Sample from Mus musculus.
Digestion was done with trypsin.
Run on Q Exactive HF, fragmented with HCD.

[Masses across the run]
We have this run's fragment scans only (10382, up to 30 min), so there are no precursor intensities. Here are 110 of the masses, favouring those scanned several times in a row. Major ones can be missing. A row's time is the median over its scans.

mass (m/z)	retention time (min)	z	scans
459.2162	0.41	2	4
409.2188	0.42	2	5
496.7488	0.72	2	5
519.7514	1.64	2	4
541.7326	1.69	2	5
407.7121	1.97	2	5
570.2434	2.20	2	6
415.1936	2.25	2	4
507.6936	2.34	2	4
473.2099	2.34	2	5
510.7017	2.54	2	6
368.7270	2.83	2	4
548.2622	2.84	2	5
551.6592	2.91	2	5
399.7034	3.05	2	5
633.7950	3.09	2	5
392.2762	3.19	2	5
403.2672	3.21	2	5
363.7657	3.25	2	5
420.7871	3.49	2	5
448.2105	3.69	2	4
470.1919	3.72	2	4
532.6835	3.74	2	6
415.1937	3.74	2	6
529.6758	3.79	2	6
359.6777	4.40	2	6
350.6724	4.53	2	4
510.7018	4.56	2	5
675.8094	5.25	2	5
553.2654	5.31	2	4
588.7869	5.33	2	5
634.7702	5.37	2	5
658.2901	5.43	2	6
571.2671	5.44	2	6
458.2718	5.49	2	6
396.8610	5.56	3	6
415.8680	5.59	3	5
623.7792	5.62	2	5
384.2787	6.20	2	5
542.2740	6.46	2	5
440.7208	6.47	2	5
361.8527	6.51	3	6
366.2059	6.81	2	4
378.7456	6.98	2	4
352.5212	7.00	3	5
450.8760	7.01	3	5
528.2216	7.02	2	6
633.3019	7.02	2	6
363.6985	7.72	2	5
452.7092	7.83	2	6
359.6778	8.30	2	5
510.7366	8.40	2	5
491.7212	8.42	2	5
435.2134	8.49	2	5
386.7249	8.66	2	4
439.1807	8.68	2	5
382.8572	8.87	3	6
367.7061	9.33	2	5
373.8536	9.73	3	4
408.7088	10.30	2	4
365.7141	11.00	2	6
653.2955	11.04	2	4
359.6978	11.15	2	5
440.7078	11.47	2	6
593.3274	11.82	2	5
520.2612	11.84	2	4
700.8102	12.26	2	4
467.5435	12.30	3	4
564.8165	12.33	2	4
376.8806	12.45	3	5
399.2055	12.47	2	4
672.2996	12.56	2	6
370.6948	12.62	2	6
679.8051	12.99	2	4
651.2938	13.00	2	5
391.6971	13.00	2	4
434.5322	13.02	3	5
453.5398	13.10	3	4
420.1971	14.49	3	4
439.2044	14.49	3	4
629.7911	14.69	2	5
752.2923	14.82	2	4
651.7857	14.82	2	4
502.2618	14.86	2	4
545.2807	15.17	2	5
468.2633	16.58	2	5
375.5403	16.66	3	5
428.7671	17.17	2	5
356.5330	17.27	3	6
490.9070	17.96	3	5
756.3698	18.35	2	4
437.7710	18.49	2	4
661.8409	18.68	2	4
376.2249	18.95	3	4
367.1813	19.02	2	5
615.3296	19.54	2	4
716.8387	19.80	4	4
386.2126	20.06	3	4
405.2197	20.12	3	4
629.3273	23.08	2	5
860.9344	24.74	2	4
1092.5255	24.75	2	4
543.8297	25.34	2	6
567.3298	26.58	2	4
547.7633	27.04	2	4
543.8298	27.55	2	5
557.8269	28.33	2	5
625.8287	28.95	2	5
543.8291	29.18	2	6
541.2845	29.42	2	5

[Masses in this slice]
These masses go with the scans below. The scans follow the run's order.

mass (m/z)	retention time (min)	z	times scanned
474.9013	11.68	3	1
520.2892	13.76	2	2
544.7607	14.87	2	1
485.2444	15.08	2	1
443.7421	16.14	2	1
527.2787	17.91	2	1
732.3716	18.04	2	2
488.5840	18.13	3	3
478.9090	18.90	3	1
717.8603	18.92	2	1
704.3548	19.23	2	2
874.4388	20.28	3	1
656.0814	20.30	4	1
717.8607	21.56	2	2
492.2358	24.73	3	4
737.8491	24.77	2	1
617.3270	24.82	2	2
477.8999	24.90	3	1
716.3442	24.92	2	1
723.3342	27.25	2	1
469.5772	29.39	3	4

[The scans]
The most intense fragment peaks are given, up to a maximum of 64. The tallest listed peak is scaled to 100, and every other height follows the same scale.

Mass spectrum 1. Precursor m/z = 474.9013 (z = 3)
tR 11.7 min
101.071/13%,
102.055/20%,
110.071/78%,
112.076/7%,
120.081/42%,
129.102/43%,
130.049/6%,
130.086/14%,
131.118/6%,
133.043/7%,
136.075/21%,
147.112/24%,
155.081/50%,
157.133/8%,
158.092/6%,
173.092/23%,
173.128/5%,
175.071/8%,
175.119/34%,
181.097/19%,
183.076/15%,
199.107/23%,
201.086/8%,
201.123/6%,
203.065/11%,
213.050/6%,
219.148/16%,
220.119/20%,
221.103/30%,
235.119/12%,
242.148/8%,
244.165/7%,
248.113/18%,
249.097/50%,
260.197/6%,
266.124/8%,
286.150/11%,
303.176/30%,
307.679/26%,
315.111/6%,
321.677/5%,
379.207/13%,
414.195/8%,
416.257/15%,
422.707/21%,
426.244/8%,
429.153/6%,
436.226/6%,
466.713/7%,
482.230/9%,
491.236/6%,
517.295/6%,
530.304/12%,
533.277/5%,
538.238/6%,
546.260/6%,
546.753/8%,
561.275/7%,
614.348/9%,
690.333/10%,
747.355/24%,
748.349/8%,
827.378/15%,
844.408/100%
Identified fragments:
- 101.071: immonium Q
- 102.055: a1
- 110.071: immonium H
- 133.043: immonium C(cam)
- 155.081: internal PG
- 158.092: y1-NH3
- 173.092: a2
- 175.119: y1
- 183.076: b2-H2O
- 201.086: b2
- 235.119: internal HP
- 242.148: internal LQ
- 266.124: internal QH
- 286.150: y2-NH3
- 303.176: y2
- 315.111: internal PGC[+57.0215]
- 379.207: internal LQH
- 414.195: y7-NH3++
- 416.257: y3
- 422.707: y7++
- 429.153: internal PGC[+57.0215]N
- 491.236: y8++
- 530.304: y4
- 546.753: y9-NH3++
- 561.275: b5-H2O
- 690.333: y5
- 747.355: y6
- 827.378: y7-NH3
- 844.408: y7
Best match: EALQHPGC[+57.0215]NIQR
Match probability: 0.99

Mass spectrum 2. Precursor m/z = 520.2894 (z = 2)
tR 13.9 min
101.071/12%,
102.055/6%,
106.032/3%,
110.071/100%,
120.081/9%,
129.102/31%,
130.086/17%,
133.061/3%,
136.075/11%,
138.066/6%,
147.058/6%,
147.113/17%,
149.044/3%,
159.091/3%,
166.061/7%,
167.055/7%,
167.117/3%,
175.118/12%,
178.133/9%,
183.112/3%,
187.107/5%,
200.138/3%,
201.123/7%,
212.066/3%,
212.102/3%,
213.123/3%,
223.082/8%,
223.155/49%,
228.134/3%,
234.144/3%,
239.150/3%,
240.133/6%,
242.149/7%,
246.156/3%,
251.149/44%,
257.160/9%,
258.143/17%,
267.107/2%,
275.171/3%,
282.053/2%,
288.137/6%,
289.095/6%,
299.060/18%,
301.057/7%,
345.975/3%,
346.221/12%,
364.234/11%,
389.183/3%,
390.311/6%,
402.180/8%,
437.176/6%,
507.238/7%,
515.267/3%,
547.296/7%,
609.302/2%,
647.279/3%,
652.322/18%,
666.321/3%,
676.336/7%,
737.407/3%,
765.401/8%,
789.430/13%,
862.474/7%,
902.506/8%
Identified fragments:
- 101.071: immonium Q
- 110.071: immonium H
- 129.102: y1-H2O
- 130.086: y1-NH3
- 147.113: y1
- 200.138: internal NL-CO
- 223.155: a2
- 228.134: internal NL
- 242.149: internal LQ
- 251.149: b2
- 257.160: y2-H2O
- 258.143: y2-NH3
- 275.171: y2
- 288.137: internal LC[+71.0371]
- 289.095: internal C[+71.0371]N
- 346.221: b3-H2O
- 364.234: b3
- 402.180: internal LC[+71.0371]N
- 515.267: internal LLC[+71.0371]N
- 652.322: b5
- 676.336: y5
- 737.407: a6
- 765.401: b6
- 789.430: y6
- 902.506: y7
Best match: HLLC[+71.0371]NLQK
Match probability: 0.75

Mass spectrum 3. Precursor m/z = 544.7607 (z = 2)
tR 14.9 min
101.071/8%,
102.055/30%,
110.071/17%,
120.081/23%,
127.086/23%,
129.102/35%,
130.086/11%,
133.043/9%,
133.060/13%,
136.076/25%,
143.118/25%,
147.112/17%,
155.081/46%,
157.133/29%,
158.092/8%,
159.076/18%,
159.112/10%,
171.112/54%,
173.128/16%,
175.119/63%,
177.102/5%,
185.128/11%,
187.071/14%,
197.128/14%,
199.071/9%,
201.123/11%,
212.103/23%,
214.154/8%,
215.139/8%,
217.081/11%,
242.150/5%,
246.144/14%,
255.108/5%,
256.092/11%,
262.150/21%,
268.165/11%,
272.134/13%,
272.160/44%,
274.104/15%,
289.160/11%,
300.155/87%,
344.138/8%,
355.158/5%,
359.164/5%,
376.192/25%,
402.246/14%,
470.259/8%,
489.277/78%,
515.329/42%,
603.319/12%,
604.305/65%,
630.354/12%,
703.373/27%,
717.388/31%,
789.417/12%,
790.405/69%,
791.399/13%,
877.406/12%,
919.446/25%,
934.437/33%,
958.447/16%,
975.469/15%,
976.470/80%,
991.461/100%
Identified fragments:
- 127.086: a2
- 133.043: immonium C(cam)
- 155.081: b2
- 158.092: y1-NH3
- 175.119: y1
- 212.103: b3
- 272.134: y2-NH3
- 289.160: y2
- 402.246: y3
- 515.329: y4
- 630.354: y5
- 717.388: y6
- 934.437: y8
- 991.461: y9
Best match: PGGC[+57.0215]SDLLNR
Match probability: 0.99

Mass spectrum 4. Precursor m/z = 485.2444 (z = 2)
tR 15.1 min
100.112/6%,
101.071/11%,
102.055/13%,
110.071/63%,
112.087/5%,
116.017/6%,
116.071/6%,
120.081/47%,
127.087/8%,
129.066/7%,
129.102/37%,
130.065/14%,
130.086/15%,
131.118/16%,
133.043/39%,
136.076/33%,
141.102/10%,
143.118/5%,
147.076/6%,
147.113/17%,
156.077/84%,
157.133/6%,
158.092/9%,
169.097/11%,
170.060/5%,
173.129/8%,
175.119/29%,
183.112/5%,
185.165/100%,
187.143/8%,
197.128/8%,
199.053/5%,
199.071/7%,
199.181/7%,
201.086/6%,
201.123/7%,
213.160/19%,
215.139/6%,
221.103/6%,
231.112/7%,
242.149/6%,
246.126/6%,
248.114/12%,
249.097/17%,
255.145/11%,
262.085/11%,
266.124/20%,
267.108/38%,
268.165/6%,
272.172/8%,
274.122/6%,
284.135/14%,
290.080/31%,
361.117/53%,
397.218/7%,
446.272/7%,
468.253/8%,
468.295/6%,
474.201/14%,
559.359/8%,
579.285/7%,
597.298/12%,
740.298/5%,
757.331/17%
Identified fragments:
- 101.071: immonium Q
- 102.055: immonium E
- 110.071: immonium H
- 133.043: immonium C(cam)
- 156.077: y1
- 185.165: a2
- 213.160: b2
- 266.124: y2-H2O
- 267.108: y2-NH3
- 284.135: y2
- 361.117: internal C[+57.0215]EA
- 397.218: y3
- 468.253: y4
- 474.201: internal LC[+57.0215]EA
- 579.285: y5-H2O
- 597.298: y5
- 740.298: y6-NH3
- 757.331: y6
Best match: VLC[+57.0215]EALQH
Match probability: 0.99

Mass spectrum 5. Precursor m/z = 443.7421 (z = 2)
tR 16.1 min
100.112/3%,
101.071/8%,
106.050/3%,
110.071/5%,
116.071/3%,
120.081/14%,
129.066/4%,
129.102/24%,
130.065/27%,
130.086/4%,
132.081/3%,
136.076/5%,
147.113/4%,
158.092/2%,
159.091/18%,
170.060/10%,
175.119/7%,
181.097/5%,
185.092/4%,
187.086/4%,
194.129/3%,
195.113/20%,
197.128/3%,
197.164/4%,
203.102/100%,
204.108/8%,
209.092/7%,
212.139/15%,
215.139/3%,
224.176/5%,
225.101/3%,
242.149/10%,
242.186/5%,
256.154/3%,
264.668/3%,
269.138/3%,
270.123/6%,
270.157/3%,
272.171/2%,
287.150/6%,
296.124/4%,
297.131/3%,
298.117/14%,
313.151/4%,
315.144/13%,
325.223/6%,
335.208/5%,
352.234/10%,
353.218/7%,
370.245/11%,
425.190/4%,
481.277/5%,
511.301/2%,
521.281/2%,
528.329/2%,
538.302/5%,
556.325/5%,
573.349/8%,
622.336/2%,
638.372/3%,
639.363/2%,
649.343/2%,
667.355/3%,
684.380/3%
Identified fragments:
- 101.071: immonium Q
- 106.050: y1
- 159.091: immonium W
- 185.092: y2-H2O
- 203.102: y2
- 204.108: y2 M+1
- 224.176: b2-H2O
- 242.186: b2
- 313.151: y3-H2O
- 352.234: b3-H2O
- 353.218: b3-NH3
- 370.245: b3
- 528.329: a4
- 556.325: b4
- 667.355: b5-NH3
- 684.380: b5
Best match: KLQWQPS
Match probability: 0.98

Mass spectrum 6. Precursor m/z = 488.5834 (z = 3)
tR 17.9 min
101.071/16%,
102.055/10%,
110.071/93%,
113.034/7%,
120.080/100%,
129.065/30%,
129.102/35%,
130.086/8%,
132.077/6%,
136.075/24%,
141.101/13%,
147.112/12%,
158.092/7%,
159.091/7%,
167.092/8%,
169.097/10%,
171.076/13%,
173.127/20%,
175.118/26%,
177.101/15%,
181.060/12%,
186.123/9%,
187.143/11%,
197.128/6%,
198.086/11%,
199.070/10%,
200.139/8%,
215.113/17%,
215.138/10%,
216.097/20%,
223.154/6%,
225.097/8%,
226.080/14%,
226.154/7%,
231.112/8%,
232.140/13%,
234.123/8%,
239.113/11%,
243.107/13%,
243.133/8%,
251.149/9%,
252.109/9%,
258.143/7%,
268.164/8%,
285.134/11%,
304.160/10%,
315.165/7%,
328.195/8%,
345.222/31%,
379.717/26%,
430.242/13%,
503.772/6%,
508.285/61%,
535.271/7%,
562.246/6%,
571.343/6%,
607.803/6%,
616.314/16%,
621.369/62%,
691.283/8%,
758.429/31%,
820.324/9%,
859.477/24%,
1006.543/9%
Identified fragments: nothing assigned
Best match: no confident match

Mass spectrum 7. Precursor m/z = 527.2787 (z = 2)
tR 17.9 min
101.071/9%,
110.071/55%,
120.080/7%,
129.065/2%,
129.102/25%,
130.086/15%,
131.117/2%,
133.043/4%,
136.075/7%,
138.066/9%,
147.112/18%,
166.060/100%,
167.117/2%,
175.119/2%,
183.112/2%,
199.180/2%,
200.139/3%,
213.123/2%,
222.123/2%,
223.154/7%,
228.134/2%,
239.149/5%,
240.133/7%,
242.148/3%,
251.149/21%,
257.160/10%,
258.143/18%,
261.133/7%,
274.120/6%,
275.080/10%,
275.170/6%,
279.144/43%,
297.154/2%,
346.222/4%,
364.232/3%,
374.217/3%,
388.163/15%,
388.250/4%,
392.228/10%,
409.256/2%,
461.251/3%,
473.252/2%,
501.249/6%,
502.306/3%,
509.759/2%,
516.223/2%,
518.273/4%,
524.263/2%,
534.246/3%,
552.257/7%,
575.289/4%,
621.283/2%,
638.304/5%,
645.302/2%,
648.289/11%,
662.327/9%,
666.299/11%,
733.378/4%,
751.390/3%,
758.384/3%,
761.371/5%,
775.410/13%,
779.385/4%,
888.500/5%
Identified fragments:
- 101.071: immonium Q
- 110.071: immonium H
- 129.102: y1-H2O
- 130.086: y1-NH3
- 133.043: immonium C(cam)
- 138.066: a1
- 147.112: y1
- 166.060: b1
- 200.139: internal NL-CO
- 228.134: internal NL
- 242.148: internal LQ
- 251.149: a2
- 257.160: y2-H2O
- 258.143: y2-NH3
- 261.133: b2-H2O
- 274.120: internal LC[+57.0215]
- 275.080: internal C[+57.0215]N
- 275.170: y2
- 279.144: b2
- 364.232: a3
- 374.217: b3-H2O
- 388.163: internal LC[+57.0215]N
- 388.250: y3
- 392.228: b3
- 501.249: internal LLC[+57.0215]N
- 516.223: internal C[+57.0215]NLQ
- 518.273: precursor-H2O++
- 524.263: a4
- 534.246: b4-H2O
- 552.257: b4
- 638.304: a5
- 645.302: y5-NH3
- 648.289: b5-H2O
- 662.327: y5
- 666.299: b5
- 751.390: a6
- 758.384: y6-NH3
- 761.371: b6-H2O
- 775.410: y6
- 779.385: b6
- 888.500: y7
Best match: [+27.9949]-HLLC[+57.0215]NLQK
Match probability: 0.90

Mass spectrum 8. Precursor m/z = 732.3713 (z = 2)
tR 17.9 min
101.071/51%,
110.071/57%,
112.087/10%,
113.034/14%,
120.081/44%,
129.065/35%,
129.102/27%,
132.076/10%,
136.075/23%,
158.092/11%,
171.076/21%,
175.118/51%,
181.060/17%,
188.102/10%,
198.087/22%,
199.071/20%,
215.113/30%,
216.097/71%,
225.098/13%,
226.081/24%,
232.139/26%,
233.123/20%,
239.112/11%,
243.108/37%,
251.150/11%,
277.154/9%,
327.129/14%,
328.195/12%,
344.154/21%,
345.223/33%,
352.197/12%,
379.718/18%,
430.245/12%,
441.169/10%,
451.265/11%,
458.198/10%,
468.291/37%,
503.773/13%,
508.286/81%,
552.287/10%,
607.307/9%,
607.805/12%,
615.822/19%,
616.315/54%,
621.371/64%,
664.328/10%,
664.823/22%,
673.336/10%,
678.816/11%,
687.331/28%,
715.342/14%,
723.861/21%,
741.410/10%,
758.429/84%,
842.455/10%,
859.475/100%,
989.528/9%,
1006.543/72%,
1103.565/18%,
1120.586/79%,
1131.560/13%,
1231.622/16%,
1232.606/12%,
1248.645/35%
Identified fragments: nothing assigned
Best match: unassigned

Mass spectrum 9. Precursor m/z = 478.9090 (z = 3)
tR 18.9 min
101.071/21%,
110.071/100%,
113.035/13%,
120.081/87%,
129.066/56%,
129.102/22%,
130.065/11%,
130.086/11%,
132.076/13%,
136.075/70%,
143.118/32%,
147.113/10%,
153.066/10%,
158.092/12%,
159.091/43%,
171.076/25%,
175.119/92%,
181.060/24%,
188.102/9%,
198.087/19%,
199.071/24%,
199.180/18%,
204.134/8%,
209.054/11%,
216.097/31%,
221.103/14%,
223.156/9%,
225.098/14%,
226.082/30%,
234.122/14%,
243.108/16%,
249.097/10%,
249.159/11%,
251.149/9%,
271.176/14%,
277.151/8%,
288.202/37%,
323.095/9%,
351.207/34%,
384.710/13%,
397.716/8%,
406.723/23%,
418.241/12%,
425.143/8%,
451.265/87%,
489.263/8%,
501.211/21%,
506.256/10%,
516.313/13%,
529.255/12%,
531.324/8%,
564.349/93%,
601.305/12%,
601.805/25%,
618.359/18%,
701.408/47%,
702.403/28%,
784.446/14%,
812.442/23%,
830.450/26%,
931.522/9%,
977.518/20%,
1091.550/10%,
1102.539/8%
Identified fragments:
- 101.071: immonium Q
- 110.071: immonium H
- 120.081: immonium F
- 136.075: immonium Y
- 158.092: y1-NH3
- 175.119: y1
- 188.102: a2
- 198.087: b2-H2O
- 199.071: b2-NH3
- 216.097: b2
- 223.156: internal HL-CO
- 243.108: internal NQ
- 249.159: internal LY-CO
- 251.149: internal HL
- 271.176: y2-NH3
- 277.151: internal LY
- 288.202: y2
- 351.207: y5++
- 406.723: y6-H2O++
- 451.265: y3
- 489.263: y7++
- 564.349: y4
- 601.305: y9-H2O++
- 601.805: y9-NH3++
- 701.408: y5
- 812.442: y6-H2O
- 830.450: y6
- 977.518: y7
- 1091.550: y8
Best match: TNQNFT[+27.9949]HLYLR
Match probability: 0.90

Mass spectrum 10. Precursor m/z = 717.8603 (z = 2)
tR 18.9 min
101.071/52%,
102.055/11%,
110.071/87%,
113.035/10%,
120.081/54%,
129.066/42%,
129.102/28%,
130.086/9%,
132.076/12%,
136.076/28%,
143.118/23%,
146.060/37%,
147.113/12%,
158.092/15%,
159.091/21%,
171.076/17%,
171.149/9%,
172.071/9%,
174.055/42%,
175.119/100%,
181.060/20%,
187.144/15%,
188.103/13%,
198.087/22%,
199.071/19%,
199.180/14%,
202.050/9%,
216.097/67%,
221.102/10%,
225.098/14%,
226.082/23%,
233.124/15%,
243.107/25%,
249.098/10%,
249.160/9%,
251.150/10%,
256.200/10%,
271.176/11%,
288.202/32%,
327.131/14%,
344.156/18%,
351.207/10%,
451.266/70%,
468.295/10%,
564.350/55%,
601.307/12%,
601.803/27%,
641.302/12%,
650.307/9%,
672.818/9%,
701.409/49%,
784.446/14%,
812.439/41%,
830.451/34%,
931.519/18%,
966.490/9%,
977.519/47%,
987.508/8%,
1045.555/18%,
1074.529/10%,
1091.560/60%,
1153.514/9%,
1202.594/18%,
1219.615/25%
Same neutral mass as scan 9, in a different charge state and at about the same time. The peaks in common include scan 9's y2, y3, y4, y5, y5++, y6, y7 and y8.
Identified fragments:
- 101.071: immonium Q
- 110.071: immonium H
- 120.081: immonium F
- 136.076: immonium Y
- 158.092: y1-NH3
- 175.119: y1
- 188.103: a2
- 198.087: b2-H2O
- 199.071: b2-NH3
- 216.097: b2
- 243.107: internal NQ
- 251.150: internal HL
- 271.176: y2-NH3
- 288.202: y2
- 327.131: b3-NH3
- 344.156: b3
- 351.207: y5++
- 451.266: y3
- 564.350: y4
- 601.307: y9-H2O++
- 601.803: y9-NH3++
- 701.409: y5
- 812.439: y6-H2O
- 830.451: y6
- 977.519: y7
- 1074.529: y8-NH3
- 1091.560: y8
- 1202.594: y9-NH3
- 1219.615: y9
Best match: TNQNFT[+27.9949]HLYLR
Match probability: 0.90

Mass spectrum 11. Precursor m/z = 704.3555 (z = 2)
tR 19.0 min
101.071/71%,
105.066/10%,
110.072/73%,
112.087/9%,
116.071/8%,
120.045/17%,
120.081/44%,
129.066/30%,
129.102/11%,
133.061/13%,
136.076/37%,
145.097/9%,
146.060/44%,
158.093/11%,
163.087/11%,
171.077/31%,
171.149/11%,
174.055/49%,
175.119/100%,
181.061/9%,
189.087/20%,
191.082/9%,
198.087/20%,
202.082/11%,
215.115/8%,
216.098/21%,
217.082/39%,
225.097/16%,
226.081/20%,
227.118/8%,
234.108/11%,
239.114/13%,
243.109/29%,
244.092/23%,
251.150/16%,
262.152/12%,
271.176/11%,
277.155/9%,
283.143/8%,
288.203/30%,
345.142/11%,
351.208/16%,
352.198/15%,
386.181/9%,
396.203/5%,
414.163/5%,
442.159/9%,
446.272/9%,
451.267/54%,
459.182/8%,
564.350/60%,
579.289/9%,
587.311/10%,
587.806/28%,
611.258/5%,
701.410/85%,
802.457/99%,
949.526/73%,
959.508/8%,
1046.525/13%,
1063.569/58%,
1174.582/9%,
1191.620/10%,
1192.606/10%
Compared with scan 9, the neutral mass is about 27.01 Da lighter. The peaks in common include scan 9's y1, y2, y3, y4, y5 and y5++.
Identified fragments:
- 101.071: immonium Q
- 110.072: immonium H
- 112.087: immonium R-NH3
- 120.081: immonium F
- 136.076: immonium Y
- 158.093: y1-NH3
- 175.119: y1
- 189.087: a2
- 215.115: internal QN-CO
- 216.098: internal N[+0.9840]Q-CO
- 217.082: b2
- 239.114: internal TH
- 243.109: internal QN
- 244.092: internal N[+0.9840]Q
- 251.150: internal HL
- 271.176: y2-NH3
- 277.155: internal LY
- 288.203: y2
- 345.142: b3
- 351.208: y5++
- 352.198: internal THL
- 386.181: internal FTH
- 442.159: b4-NH3
- 451.267: y3
- 459.182: b4
- 564.350: y4
- 587.311: y9-H2O++
- 587.806: y9-NH3++
- 701.410: y5
- 802.457: y6
- 949.526: y7
- 1063.569: y8
- 1191.620: y9
Best match: TN[+0.9840]QNFTHLYLR
Match probability: 0.75
Could also be: TNQ[+0.9840]NFTHLYLR (confidence 0.20)

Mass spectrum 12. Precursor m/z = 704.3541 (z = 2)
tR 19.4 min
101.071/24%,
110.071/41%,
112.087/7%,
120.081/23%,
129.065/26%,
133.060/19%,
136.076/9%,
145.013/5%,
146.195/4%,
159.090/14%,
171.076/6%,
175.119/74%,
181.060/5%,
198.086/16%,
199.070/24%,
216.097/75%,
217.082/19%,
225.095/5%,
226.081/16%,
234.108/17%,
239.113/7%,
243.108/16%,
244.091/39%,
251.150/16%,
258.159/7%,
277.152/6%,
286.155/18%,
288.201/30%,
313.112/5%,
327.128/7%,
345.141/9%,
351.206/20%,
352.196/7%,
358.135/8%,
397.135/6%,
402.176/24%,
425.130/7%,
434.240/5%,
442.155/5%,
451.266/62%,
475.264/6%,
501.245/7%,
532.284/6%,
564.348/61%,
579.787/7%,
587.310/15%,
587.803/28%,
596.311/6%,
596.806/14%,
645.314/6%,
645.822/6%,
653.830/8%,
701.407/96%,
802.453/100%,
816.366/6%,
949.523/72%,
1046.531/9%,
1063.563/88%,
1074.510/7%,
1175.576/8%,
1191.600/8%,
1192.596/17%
Relative to scan 9, this peptide measures about 27.01 Da lighter. The peaks in common include that scan's b2, y1, y2, y3, y4, y5 and y5++.
Identified fragments:
- 110.071: immonium H
- 112.087: immonium R-NH3
- 120.081: immonium F
- 136.076: immonium Y
- 175.119: y1
- 198.086: b2-H2O
- 199.070: b2-NH3
- 216.097: b2
- 239.113: internal TH
- 244.091: internal NQ[+0.9840]
- 251.150: internal HL
- 277.152: internal LY
- 288.201: y2
- 327.128: b3-H2O
- 345.141: b3
- 351.206: y5++
- 352.196: internal THL
- 358.135: internal NQ[+0.9840]N
- 434.240: y3-NH3
- 442.155: b4-NH3
- 451.266: y3
- 475.264: y7++
- 532.284: y8++
- 564.348: y4
- 587.803: y9-H2O++
- 596.806: y9++
- 645.314: y10-NH3++
- 645.822: y10-NH3++ M+1
- 653.830: y10++
- 701.407: y5
- 802.453: y6
- 949.523: y7
- 1046.531: y8-NH3
- 1063.563: y8
- 1175.576: y9-NH3
- 1192.596: y9
Best match: TNQ[+0.9840]NFTHLYLR
Match probability: 0.99

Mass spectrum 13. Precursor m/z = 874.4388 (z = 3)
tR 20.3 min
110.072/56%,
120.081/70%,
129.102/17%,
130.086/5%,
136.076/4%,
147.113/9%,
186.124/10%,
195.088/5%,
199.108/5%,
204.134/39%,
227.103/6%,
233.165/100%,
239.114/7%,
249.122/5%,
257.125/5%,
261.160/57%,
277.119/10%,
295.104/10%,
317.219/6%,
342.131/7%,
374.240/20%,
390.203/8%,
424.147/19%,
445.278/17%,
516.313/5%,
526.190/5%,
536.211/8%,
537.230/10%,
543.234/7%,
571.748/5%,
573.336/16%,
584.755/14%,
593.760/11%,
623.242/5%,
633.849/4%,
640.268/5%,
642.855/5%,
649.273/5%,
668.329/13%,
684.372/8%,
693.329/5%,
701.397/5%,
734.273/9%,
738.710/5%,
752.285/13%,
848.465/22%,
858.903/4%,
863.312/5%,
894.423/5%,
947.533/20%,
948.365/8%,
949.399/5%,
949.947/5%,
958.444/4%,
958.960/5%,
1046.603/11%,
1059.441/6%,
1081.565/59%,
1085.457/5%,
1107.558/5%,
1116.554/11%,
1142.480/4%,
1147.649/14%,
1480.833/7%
Identified fragments:
- 110.072: immonium H
- 120.081: immonium F
- 129.102: y1-H2O
- 130.086: y1-NH3
- 147.113: y1
- 186.124: y2-H2O
- 195.088: internal GH
- 199.108: internal EP-CO
- 204.134: y2
- 227.103: internal EP
- 233.165: a2
- 239.114: internal HT
- 249.122: internal FE-CO
- 257.125: internal QGA
- 261.160: b2
- 277.119: internal FE
- 317.219: y3
- 342.131: internal PED
- 374.240: y4
- 390.203: b3
- 445.278: y5
- 516.313: y6
- 536.211: internal PEDGH
- 573.336: y7
- 623.242: internal PEDGHS
- 633.849: y13-H2O++
- 642.855: y13++
- 684.372: y8-NH3
- 701.397: y8
- 848.465: y9
- 947.533: y10
- 1046.603: y11
- 1107.558: y22-H2O++
- 1116.554: y22++
- 1147.649: y12
- 1480.833: y15
Best match: LFEPEDGHSEPVHTVVFQGAAGIGK
Match probability: 0.99

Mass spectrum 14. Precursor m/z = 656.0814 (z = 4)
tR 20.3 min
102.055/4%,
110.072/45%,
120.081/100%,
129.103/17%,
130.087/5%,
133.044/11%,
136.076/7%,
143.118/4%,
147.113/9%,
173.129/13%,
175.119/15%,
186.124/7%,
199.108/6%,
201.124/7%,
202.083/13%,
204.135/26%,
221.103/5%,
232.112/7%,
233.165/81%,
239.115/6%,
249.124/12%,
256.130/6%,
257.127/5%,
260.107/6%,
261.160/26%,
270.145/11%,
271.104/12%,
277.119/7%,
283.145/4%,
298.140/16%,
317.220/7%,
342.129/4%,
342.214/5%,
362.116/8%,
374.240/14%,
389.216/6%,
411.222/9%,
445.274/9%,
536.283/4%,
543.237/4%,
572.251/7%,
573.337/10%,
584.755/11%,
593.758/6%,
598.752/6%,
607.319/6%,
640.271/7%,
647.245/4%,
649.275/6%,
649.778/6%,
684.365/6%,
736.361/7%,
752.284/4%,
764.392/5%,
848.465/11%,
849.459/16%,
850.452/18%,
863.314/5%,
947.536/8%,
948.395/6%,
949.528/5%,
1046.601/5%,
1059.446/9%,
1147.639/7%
Same neutral mass as scan 13, at another charge and at about the same time. The peaks in common include scan 13's y3, y4, y5, y7, y9, y10, y11 and y12.
Identified fragments:
- 102.055: immonium E
- 110.072: immonium H
- 120.081: immonium F
- 129.103: y1-H2O
- 130.087: y1-NH3
- 147.113: y1
- 173.129: internal TV-CO
- 186.124: y2-H2O
- 201.124: internal TV
- 204.135: y2
- 221.103: internal HT-H2O
- 233.165: a2
- 239.115: internal HT
- 249.124: internal FE-CO
- 257.127: internal QGA
- 261.160: b2
- 277.119: internal FE
- 317.220: y3
- 342.129: internal PED
- 374.240: y4
- 445.274: y5
- 573.337: y7
- 684.365: y8-NH3
- 848.465: y9
- 947.536: y10
- 1046.601: y11
- 1147.639: y12
Best match: LFEPEDGHSEPVHTVVFQGAAGIGK
Match probability: 0.90

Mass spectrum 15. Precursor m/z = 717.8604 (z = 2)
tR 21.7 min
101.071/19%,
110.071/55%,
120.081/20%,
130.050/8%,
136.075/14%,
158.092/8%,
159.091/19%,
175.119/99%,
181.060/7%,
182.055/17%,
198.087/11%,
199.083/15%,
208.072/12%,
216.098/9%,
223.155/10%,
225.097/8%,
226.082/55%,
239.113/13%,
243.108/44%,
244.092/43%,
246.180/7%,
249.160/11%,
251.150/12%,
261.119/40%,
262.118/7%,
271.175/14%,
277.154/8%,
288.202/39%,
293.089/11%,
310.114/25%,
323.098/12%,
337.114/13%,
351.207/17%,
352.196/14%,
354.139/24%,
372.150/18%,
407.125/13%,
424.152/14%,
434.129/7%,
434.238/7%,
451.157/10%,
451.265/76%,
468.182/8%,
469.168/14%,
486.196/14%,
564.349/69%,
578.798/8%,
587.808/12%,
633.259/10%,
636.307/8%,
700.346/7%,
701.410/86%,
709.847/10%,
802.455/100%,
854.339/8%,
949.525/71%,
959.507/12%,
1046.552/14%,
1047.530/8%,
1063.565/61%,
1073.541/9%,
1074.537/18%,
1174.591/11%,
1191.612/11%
The same precursor as scan 10, but 3 min later. A modification may sit on another residue here, which would move the fragments between the two sites. The peaks in common include scan 10's y1, y2, y3, y4, y5 and y5++.
Identified fragments:
- 101.071: immonium Q
- 110.071: immonium H
- 120.081: immonium F
- 130.050: b1
- 136.075: immonium Y
- 158.092: y1-NH3
- 175.119: y1
- 216.098: a2
- 223.155: internal HL-CO
- 226.082: b2-H2O
- 239.113: internal TH
- 243.108: internal NQ
- 244.092: b2
- 249.160: internal LY-CO
- 251.150: internal HL
- 262.118: internal NF
- 271.175: y2-NH3
- 277.154: internal LY
- 288.202: y2
- 351.207: y5++
- 352.196: internal THL
- 354.139: b3-H2O
- 372.150: b3
- 434.238: y3-NH3
- 451.265: y3
- 468.182: b4-H2O
- 469.168: b4-NH3
- 486.196: b4
- 564.349: y4
- 587.808: y9-NH3++
- 633.259: b5
- 701.410: y5
- 802.455: y6
- 854.339: b7-NH3
- 949.525: y7
- 1063.565: y8
- 1174.591: y9-NH3
Best match: [+27.9949]-TNQNFTHLYLR
Match probability: 0.85

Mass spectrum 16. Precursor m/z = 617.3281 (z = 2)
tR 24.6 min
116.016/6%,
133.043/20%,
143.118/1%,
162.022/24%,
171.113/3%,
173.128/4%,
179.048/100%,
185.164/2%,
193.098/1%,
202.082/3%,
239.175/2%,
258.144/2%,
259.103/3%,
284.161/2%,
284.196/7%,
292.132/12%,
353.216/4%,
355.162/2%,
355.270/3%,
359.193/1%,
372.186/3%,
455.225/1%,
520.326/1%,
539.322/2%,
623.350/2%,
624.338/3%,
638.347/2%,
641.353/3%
Identified fragments:
- 133.043: immonium C(cam)
- 143.118: a2
- 171.113: b2
- 179.048: y1
- 202.082: internal NS
- 258.144: internal SGL
- 259.103: internal NSG
- 284.196: b3
- 292.132: y2
- 359.193: internal SGLT
- 372.186: internal NSGL
- 623.350: b7-H2O
- 624.338: b7-NH3
Best match: LGLVNSGLTSIC[+57.0215]
Match probability: 0.85

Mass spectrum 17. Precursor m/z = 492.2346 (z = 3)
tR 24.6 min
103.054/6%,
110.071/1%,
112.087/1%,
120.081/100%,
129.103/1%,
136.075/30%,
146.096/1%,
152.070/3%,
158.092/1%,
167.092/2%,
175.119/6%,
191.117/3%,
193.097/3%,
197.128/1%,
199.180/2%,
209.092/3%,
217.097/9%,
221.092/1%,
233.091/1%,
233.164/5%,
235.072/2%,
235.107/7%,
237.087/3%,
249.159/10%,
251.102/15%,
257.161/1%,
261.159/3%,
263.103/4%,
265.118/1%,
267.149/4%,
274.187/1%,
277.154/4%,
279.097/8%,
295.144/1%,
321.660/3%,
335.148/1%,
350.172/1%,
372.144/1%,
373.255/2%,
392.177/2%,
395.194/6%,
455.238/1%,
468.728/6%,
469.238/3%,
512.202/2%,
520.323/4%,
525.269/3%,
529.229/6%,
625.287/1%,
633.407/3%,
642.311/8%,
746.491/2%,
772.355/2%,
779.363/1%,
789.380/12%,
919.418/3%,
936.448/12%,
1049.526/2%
Identified fragments:
- 110.071: immonium H
- 112.087: immonium R-NH3
- 120.081: immonium F
- 136.075: immonium Y
- 158.092: y1-NH3
- 175.119: y1
- 233.164: internal LF-CO
- 235.107: a2
- 249.159: internal YL-CO
- 251.102: internal DY-CO
- 261.159: internal LF
- 263.103: b2
- 265.118: y3++
- 267.149: internal FF-CO
- 277.154: internal YL
- 279.097: internal DY
- 295.144: internal FF
- 321.660: y4++
- 335.148: y2
- 395.194: y5++
- 455.238: internal FIH[+57.0215]
- 468.728: y6++
- 512.202: y3-NH3
- 525.269: y7++
- 529.229: y3
- 625.287: y4-NH3
- 642.311: y4
- 772.355: y5-NH3
- 789.380: y5
- 919.418: y6-NH3
- 936.448: y6
- 1049.526: y7
Best match: FDYLFFIH[+57.0215]C[+57.0215]R
Match probability: 0.90

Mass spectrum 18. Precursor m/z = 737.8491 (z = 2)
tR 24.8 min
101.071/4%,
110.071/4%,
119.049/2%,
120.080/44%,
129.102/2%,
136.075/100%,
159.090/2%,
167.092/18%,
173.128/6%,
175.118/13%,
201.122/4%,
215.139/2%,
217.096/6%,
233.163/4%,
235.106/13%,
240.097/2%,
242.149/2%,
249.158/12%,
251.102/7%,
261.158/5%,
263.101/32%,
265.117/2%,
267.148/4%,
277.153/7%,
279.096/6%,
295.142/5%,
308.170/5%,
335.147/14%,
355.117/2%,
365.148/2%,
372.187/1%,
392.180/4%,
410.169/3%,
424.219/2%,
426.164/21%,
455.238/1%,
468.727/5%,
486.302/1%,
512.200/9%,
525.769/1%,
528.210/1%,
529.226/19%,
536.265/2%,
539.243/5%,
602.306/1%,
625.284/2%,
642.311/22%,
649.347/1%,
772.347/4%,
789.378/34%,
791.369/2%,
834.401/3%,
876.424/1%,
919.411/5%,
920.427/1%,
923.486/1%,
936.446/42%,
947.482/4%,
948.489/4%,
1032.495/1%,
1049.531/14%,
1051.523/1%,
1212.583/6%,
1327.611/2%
Same neutral mass as scan 17, at another charge and at about the same time. Recurring here: that scan's y1, y2, y3, y4, y5, y6, y6++ and y7.
Identified fragments:
- 110.071: immonium H
- 120.080: immonium F
- 136.075: immonium Y
- 175.118: y1
- 233.163: internal LF-CO
- 235.106: a2
- 249.158: internal YL-CO
- 251.102: internal DY-CO
- 261.158: internal LF
- 263.101: b2
- 267.148: internal FF-CO
- 277.153: internal YL
- 279.096: internal DY
- 295.142: internal FF
- 308.170: internal IH[+57.0215]
- 335.147: y2
- 355.117: internal H[+57.0215]C[+57.0215]
- 392.180: internal DYL
- 424.219: internal YLF
- 426.164: b3
- 455.238: internal FIH[+57.0215]
- 468.727: y6++
- 512.200: y3-NH3
- 529.226: y3
- 539.243: b4
- 602.306: internal FFIH[+57.0215]
- 625.284: y4-NH3
- 642.311: y4
- 772.347: y5-NH3
- 789.378: y5
- 919.411: y6-NH3
- 936.446: y6
- 1032.495: y7-NH3
- 1049.531: y7
- 1212.583: y8
- 1327.611: y9
Best match: FDYLFFIH[+57.0215]C[+57.0215]R
Match probability: 0.90

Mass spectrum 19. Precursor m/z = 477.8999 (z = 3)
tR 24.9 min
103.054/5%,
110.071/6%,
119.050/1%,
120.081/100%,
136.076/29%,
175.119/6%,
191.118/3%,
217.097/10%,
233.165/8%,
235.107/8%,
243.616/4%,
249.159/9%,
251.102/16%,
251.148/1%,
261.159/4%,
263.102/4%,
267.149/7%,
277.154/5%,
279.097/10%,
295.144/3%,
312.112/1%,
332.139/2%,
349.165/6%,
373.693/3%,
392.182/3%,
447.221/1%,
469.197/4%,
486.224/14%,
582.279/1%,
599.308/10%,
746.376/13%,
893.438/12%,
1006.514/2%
Compared with scan 17, this peptide measures about 43.00 Da lighter. The peaks in common include that scan's b2 and y1. Moved by the same mass, divided by the ion's charge: that scan's y3 to 486.224, y3++ to 243.616, y4 to 599.308, y5 to 746.376, y5++ to 373.693.
Identified fragments:
- 110.071: immonium H
- 120.081: immonium F
- 136.076: immonium Y
- 175.119: y1
- 233.165: internal LF-CO
- 235.107: a2
- 243.616: y3++
- 249.159: internal YL-CO
- 251.102: internal DY-CO
- 251.148: internal IH
- 261.159: internal LF
- 263.102: b2
- 267.149: internal FF-CO
- 277.154: internal YL
- 279.097: internal DY
- 295.144: internal FF
- 312.112: internal HC[+71.0371]
- 332.139: y2-NH3
- 349.165: y2
- 373.693: y5++
- 392.182: internal DYL
- 447.221: y6++
- 469.197: y3-NH3
- 486.224: y3
- 582.279: y4-NH3
- 599.308: y4
- 746.376: y5
- 893.438: y6
Best match: FDYLFFIHC[+71.0371]R
Match probability: 0.90

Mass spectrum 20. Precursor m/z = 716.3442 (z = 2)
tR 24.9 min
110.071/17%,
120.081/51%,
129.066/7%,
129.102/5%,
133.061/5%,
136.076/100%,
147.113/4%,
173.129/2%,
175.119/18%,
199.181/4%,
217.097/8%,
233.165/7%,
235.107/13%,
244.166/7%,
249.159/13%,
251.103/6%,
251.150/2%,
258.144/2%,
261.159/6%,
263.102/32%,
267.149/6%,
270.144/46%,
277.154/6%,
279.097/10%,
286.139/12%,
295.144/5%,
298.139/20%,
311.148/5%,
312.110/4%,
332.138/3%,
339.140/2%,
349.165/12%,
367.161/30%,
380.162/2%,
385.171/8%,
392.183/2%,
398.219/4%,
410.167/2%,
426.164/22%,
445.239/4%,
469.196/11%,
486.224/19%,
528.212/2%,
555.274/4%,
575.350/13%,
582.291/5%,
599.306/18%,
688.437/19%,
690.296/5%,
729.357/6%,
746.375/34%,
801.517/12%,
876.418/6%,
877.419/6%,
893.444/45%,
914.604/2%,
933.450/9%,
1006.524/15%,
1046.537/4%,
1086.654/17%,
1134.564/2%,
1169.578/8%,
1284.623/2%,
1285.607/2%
The same neutral mass as scan 19, at another charge and at about the same time. Recurring here: scan 19's b2, y1, y2, y3, y4, y5 and y6.
Identified fragments:
- 110.071: immonium H
- 120.081: immonium F
- 136.076: immonium Y
- 175.119: y1
- 233.165: internal LF-CO
- 235.107: a2
- 249.159: internal YL-CO
- 251.103: internal DY-CO
- 251.150: internal IH
- 261.159: internal LF
- 263.102: b2
- 267.149: internal FF-CO
- 277.154: internal YL
- 279.097: internal DY
- 295.144: internal FF
- 312.110: internal HC[+71.0371]
- 332.138: y2-NH3
- 349.165: y2
- 392.183: internal DYL
- 398.219: internal FIH
- 426.164: b3
- 469.196: y3-NH3
- 486.224: y3
- 599.306: y4
- 746.375: y5
- 876.418: y6-NH3
- 877.419: y6-NH3 M+1
- 893.444: y6
- 1006.524: y7
- 1284.623: y9
Best match: FDYLFFIHC[+71.0371]R
Match probability: 0.90

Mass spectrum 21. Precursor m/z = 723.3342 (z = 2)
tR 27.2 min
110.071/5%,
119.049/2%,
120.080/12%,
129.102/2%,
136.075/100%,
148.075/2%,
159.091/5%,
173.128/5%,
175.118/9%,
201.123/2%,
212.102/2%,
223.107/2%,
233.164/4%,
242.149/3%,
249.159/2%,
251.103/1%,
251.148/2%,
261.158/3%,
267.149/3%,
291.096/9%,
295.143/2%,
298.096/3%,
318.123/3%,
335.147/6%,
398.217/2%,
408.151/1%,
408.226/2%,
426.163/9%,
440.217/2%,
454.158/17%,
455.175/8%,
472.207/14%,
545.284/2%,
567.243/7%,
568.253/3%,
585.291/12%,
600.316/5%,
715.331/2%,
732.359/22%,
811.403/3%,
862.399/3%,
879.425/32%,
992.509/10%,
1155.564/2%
Identified fragments:
- 110.071: immonium H
- 120.080: immonium F
- 136.075: immonium Y
- 148.075: a1
- 175.118: y1
- 233.164: internal LF-CO
- 251.148: internal IH
- 261.158: internal LF
- 267.149: internal FF-CO
- 291.096: b2
- 295.143: internal FF
- 298.096: internal HC[+57.0215]
- 318.123: y2-NH3
- 335.147: y2
- 398.217: internal FIH
- 408.226: internal LFF
- 426.163: a3
- 440.217: y6++
- 454.158: b3
- 472.207: y3
- 545.284: internal FFIH
- 567.243: b4
- 585.291: y4
- 715.331: y5-NH3
- 732.359: y5
- 862.399: y6-NH3
- 879.425: y6
- 992.509: y7
- 1155.564: y8
Best match: [+27.9949]-FDYLFFIHC[+57.0215]R
Match probability: 0.90

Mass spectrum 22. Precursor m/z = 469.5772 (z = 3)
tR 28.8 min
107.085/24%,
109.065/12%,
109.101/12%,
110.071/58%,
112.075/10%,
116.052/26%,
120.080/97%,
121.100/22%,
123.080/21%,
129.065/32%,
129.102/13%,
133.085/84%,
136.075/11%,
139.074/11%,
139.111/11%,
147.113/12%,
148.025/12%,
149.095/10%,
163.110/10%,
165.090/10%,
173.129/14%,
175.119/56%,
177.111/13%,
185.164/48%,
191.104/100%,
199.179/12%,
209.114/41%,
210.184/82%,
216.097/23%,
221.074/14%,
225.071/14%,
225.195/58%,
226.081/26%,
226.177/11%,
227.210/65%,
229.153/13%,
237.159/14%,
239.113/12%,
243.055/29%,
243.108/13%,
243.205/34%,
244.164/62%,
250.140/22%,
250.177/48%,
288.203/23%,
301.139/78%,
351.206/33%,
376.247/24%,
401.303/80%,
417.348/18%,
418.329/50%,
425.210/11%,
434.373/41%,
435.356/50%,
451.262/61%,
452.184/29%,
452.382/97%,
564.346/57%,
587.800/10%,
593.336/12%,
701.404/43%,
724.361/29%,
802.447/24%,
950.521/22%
Compared with scan 12, this peptide measures about 0.98 Da lighter. The peaks in common include scan 12's b2, y1, y2, y3, y4, y5, y5++ and y6.
Identified fragments:
- 110.071: immonium H
- 120.080: immonium F
- 136.075: immonium Y
- 175.119: y1
- 216.097: b2
- 288.203: y2
- 351.206: y5++
- 451.262: y3
- 564.346: y4
- 587.800: y9-NH3++
- 701.404: y5
- 802.447: y6
Best match: TNQNFTHLYLR
Match probability: 0.99

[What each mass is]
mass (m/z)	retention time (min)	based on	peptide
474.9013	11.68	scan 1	EALQHPGC[+57.0215]NIQR
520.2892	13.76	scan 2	HLLC[+71.0371]NLQK (uncertain)
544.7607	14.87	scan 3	PGGC[+57.0215]SDLLNR
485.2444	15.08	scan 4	VLC[+57.0215]EALQH
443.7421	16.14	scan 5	KLQWQPS
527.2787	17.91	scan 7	[+27.9949]-HLLC[+57.0215]NLQK
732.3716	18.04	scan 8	not assigned
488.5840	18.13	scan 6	not assigned
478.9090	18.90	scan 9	TNQNFT[+27.9949]HLYLR
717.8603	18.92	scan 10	TNQNFT[+27.9949]HLYLR
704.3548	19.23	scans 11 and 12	TNQ[+0.9840]NFTHLYLR
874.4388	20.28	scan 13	LFEPEDGHSEPVHTVVFQGAAGIGK
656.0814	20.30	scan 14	LFEPEDGHSEPVHTVVFQGAAGIGK
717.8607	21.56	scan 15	[+27.9949]-TNQNFTHLYLR
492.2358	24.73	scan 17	FDYLFFIH[+57.0215]C[+57.0215]R
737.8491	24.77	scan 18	FDYLFFIH[+57.0215]C[+57.0215]R
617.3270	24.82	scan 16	LGLVNSGLTSIC[+57.0215]
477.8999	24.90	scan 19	FDYLFFIHC[+71.0371]R
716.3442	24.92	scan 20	FDYLFFIHC[+71.0371]R
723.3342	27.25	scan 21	[+27.9949]-FDYLFFIHC[+57.0215]R
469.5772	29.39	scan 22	TNQNFTHLYLR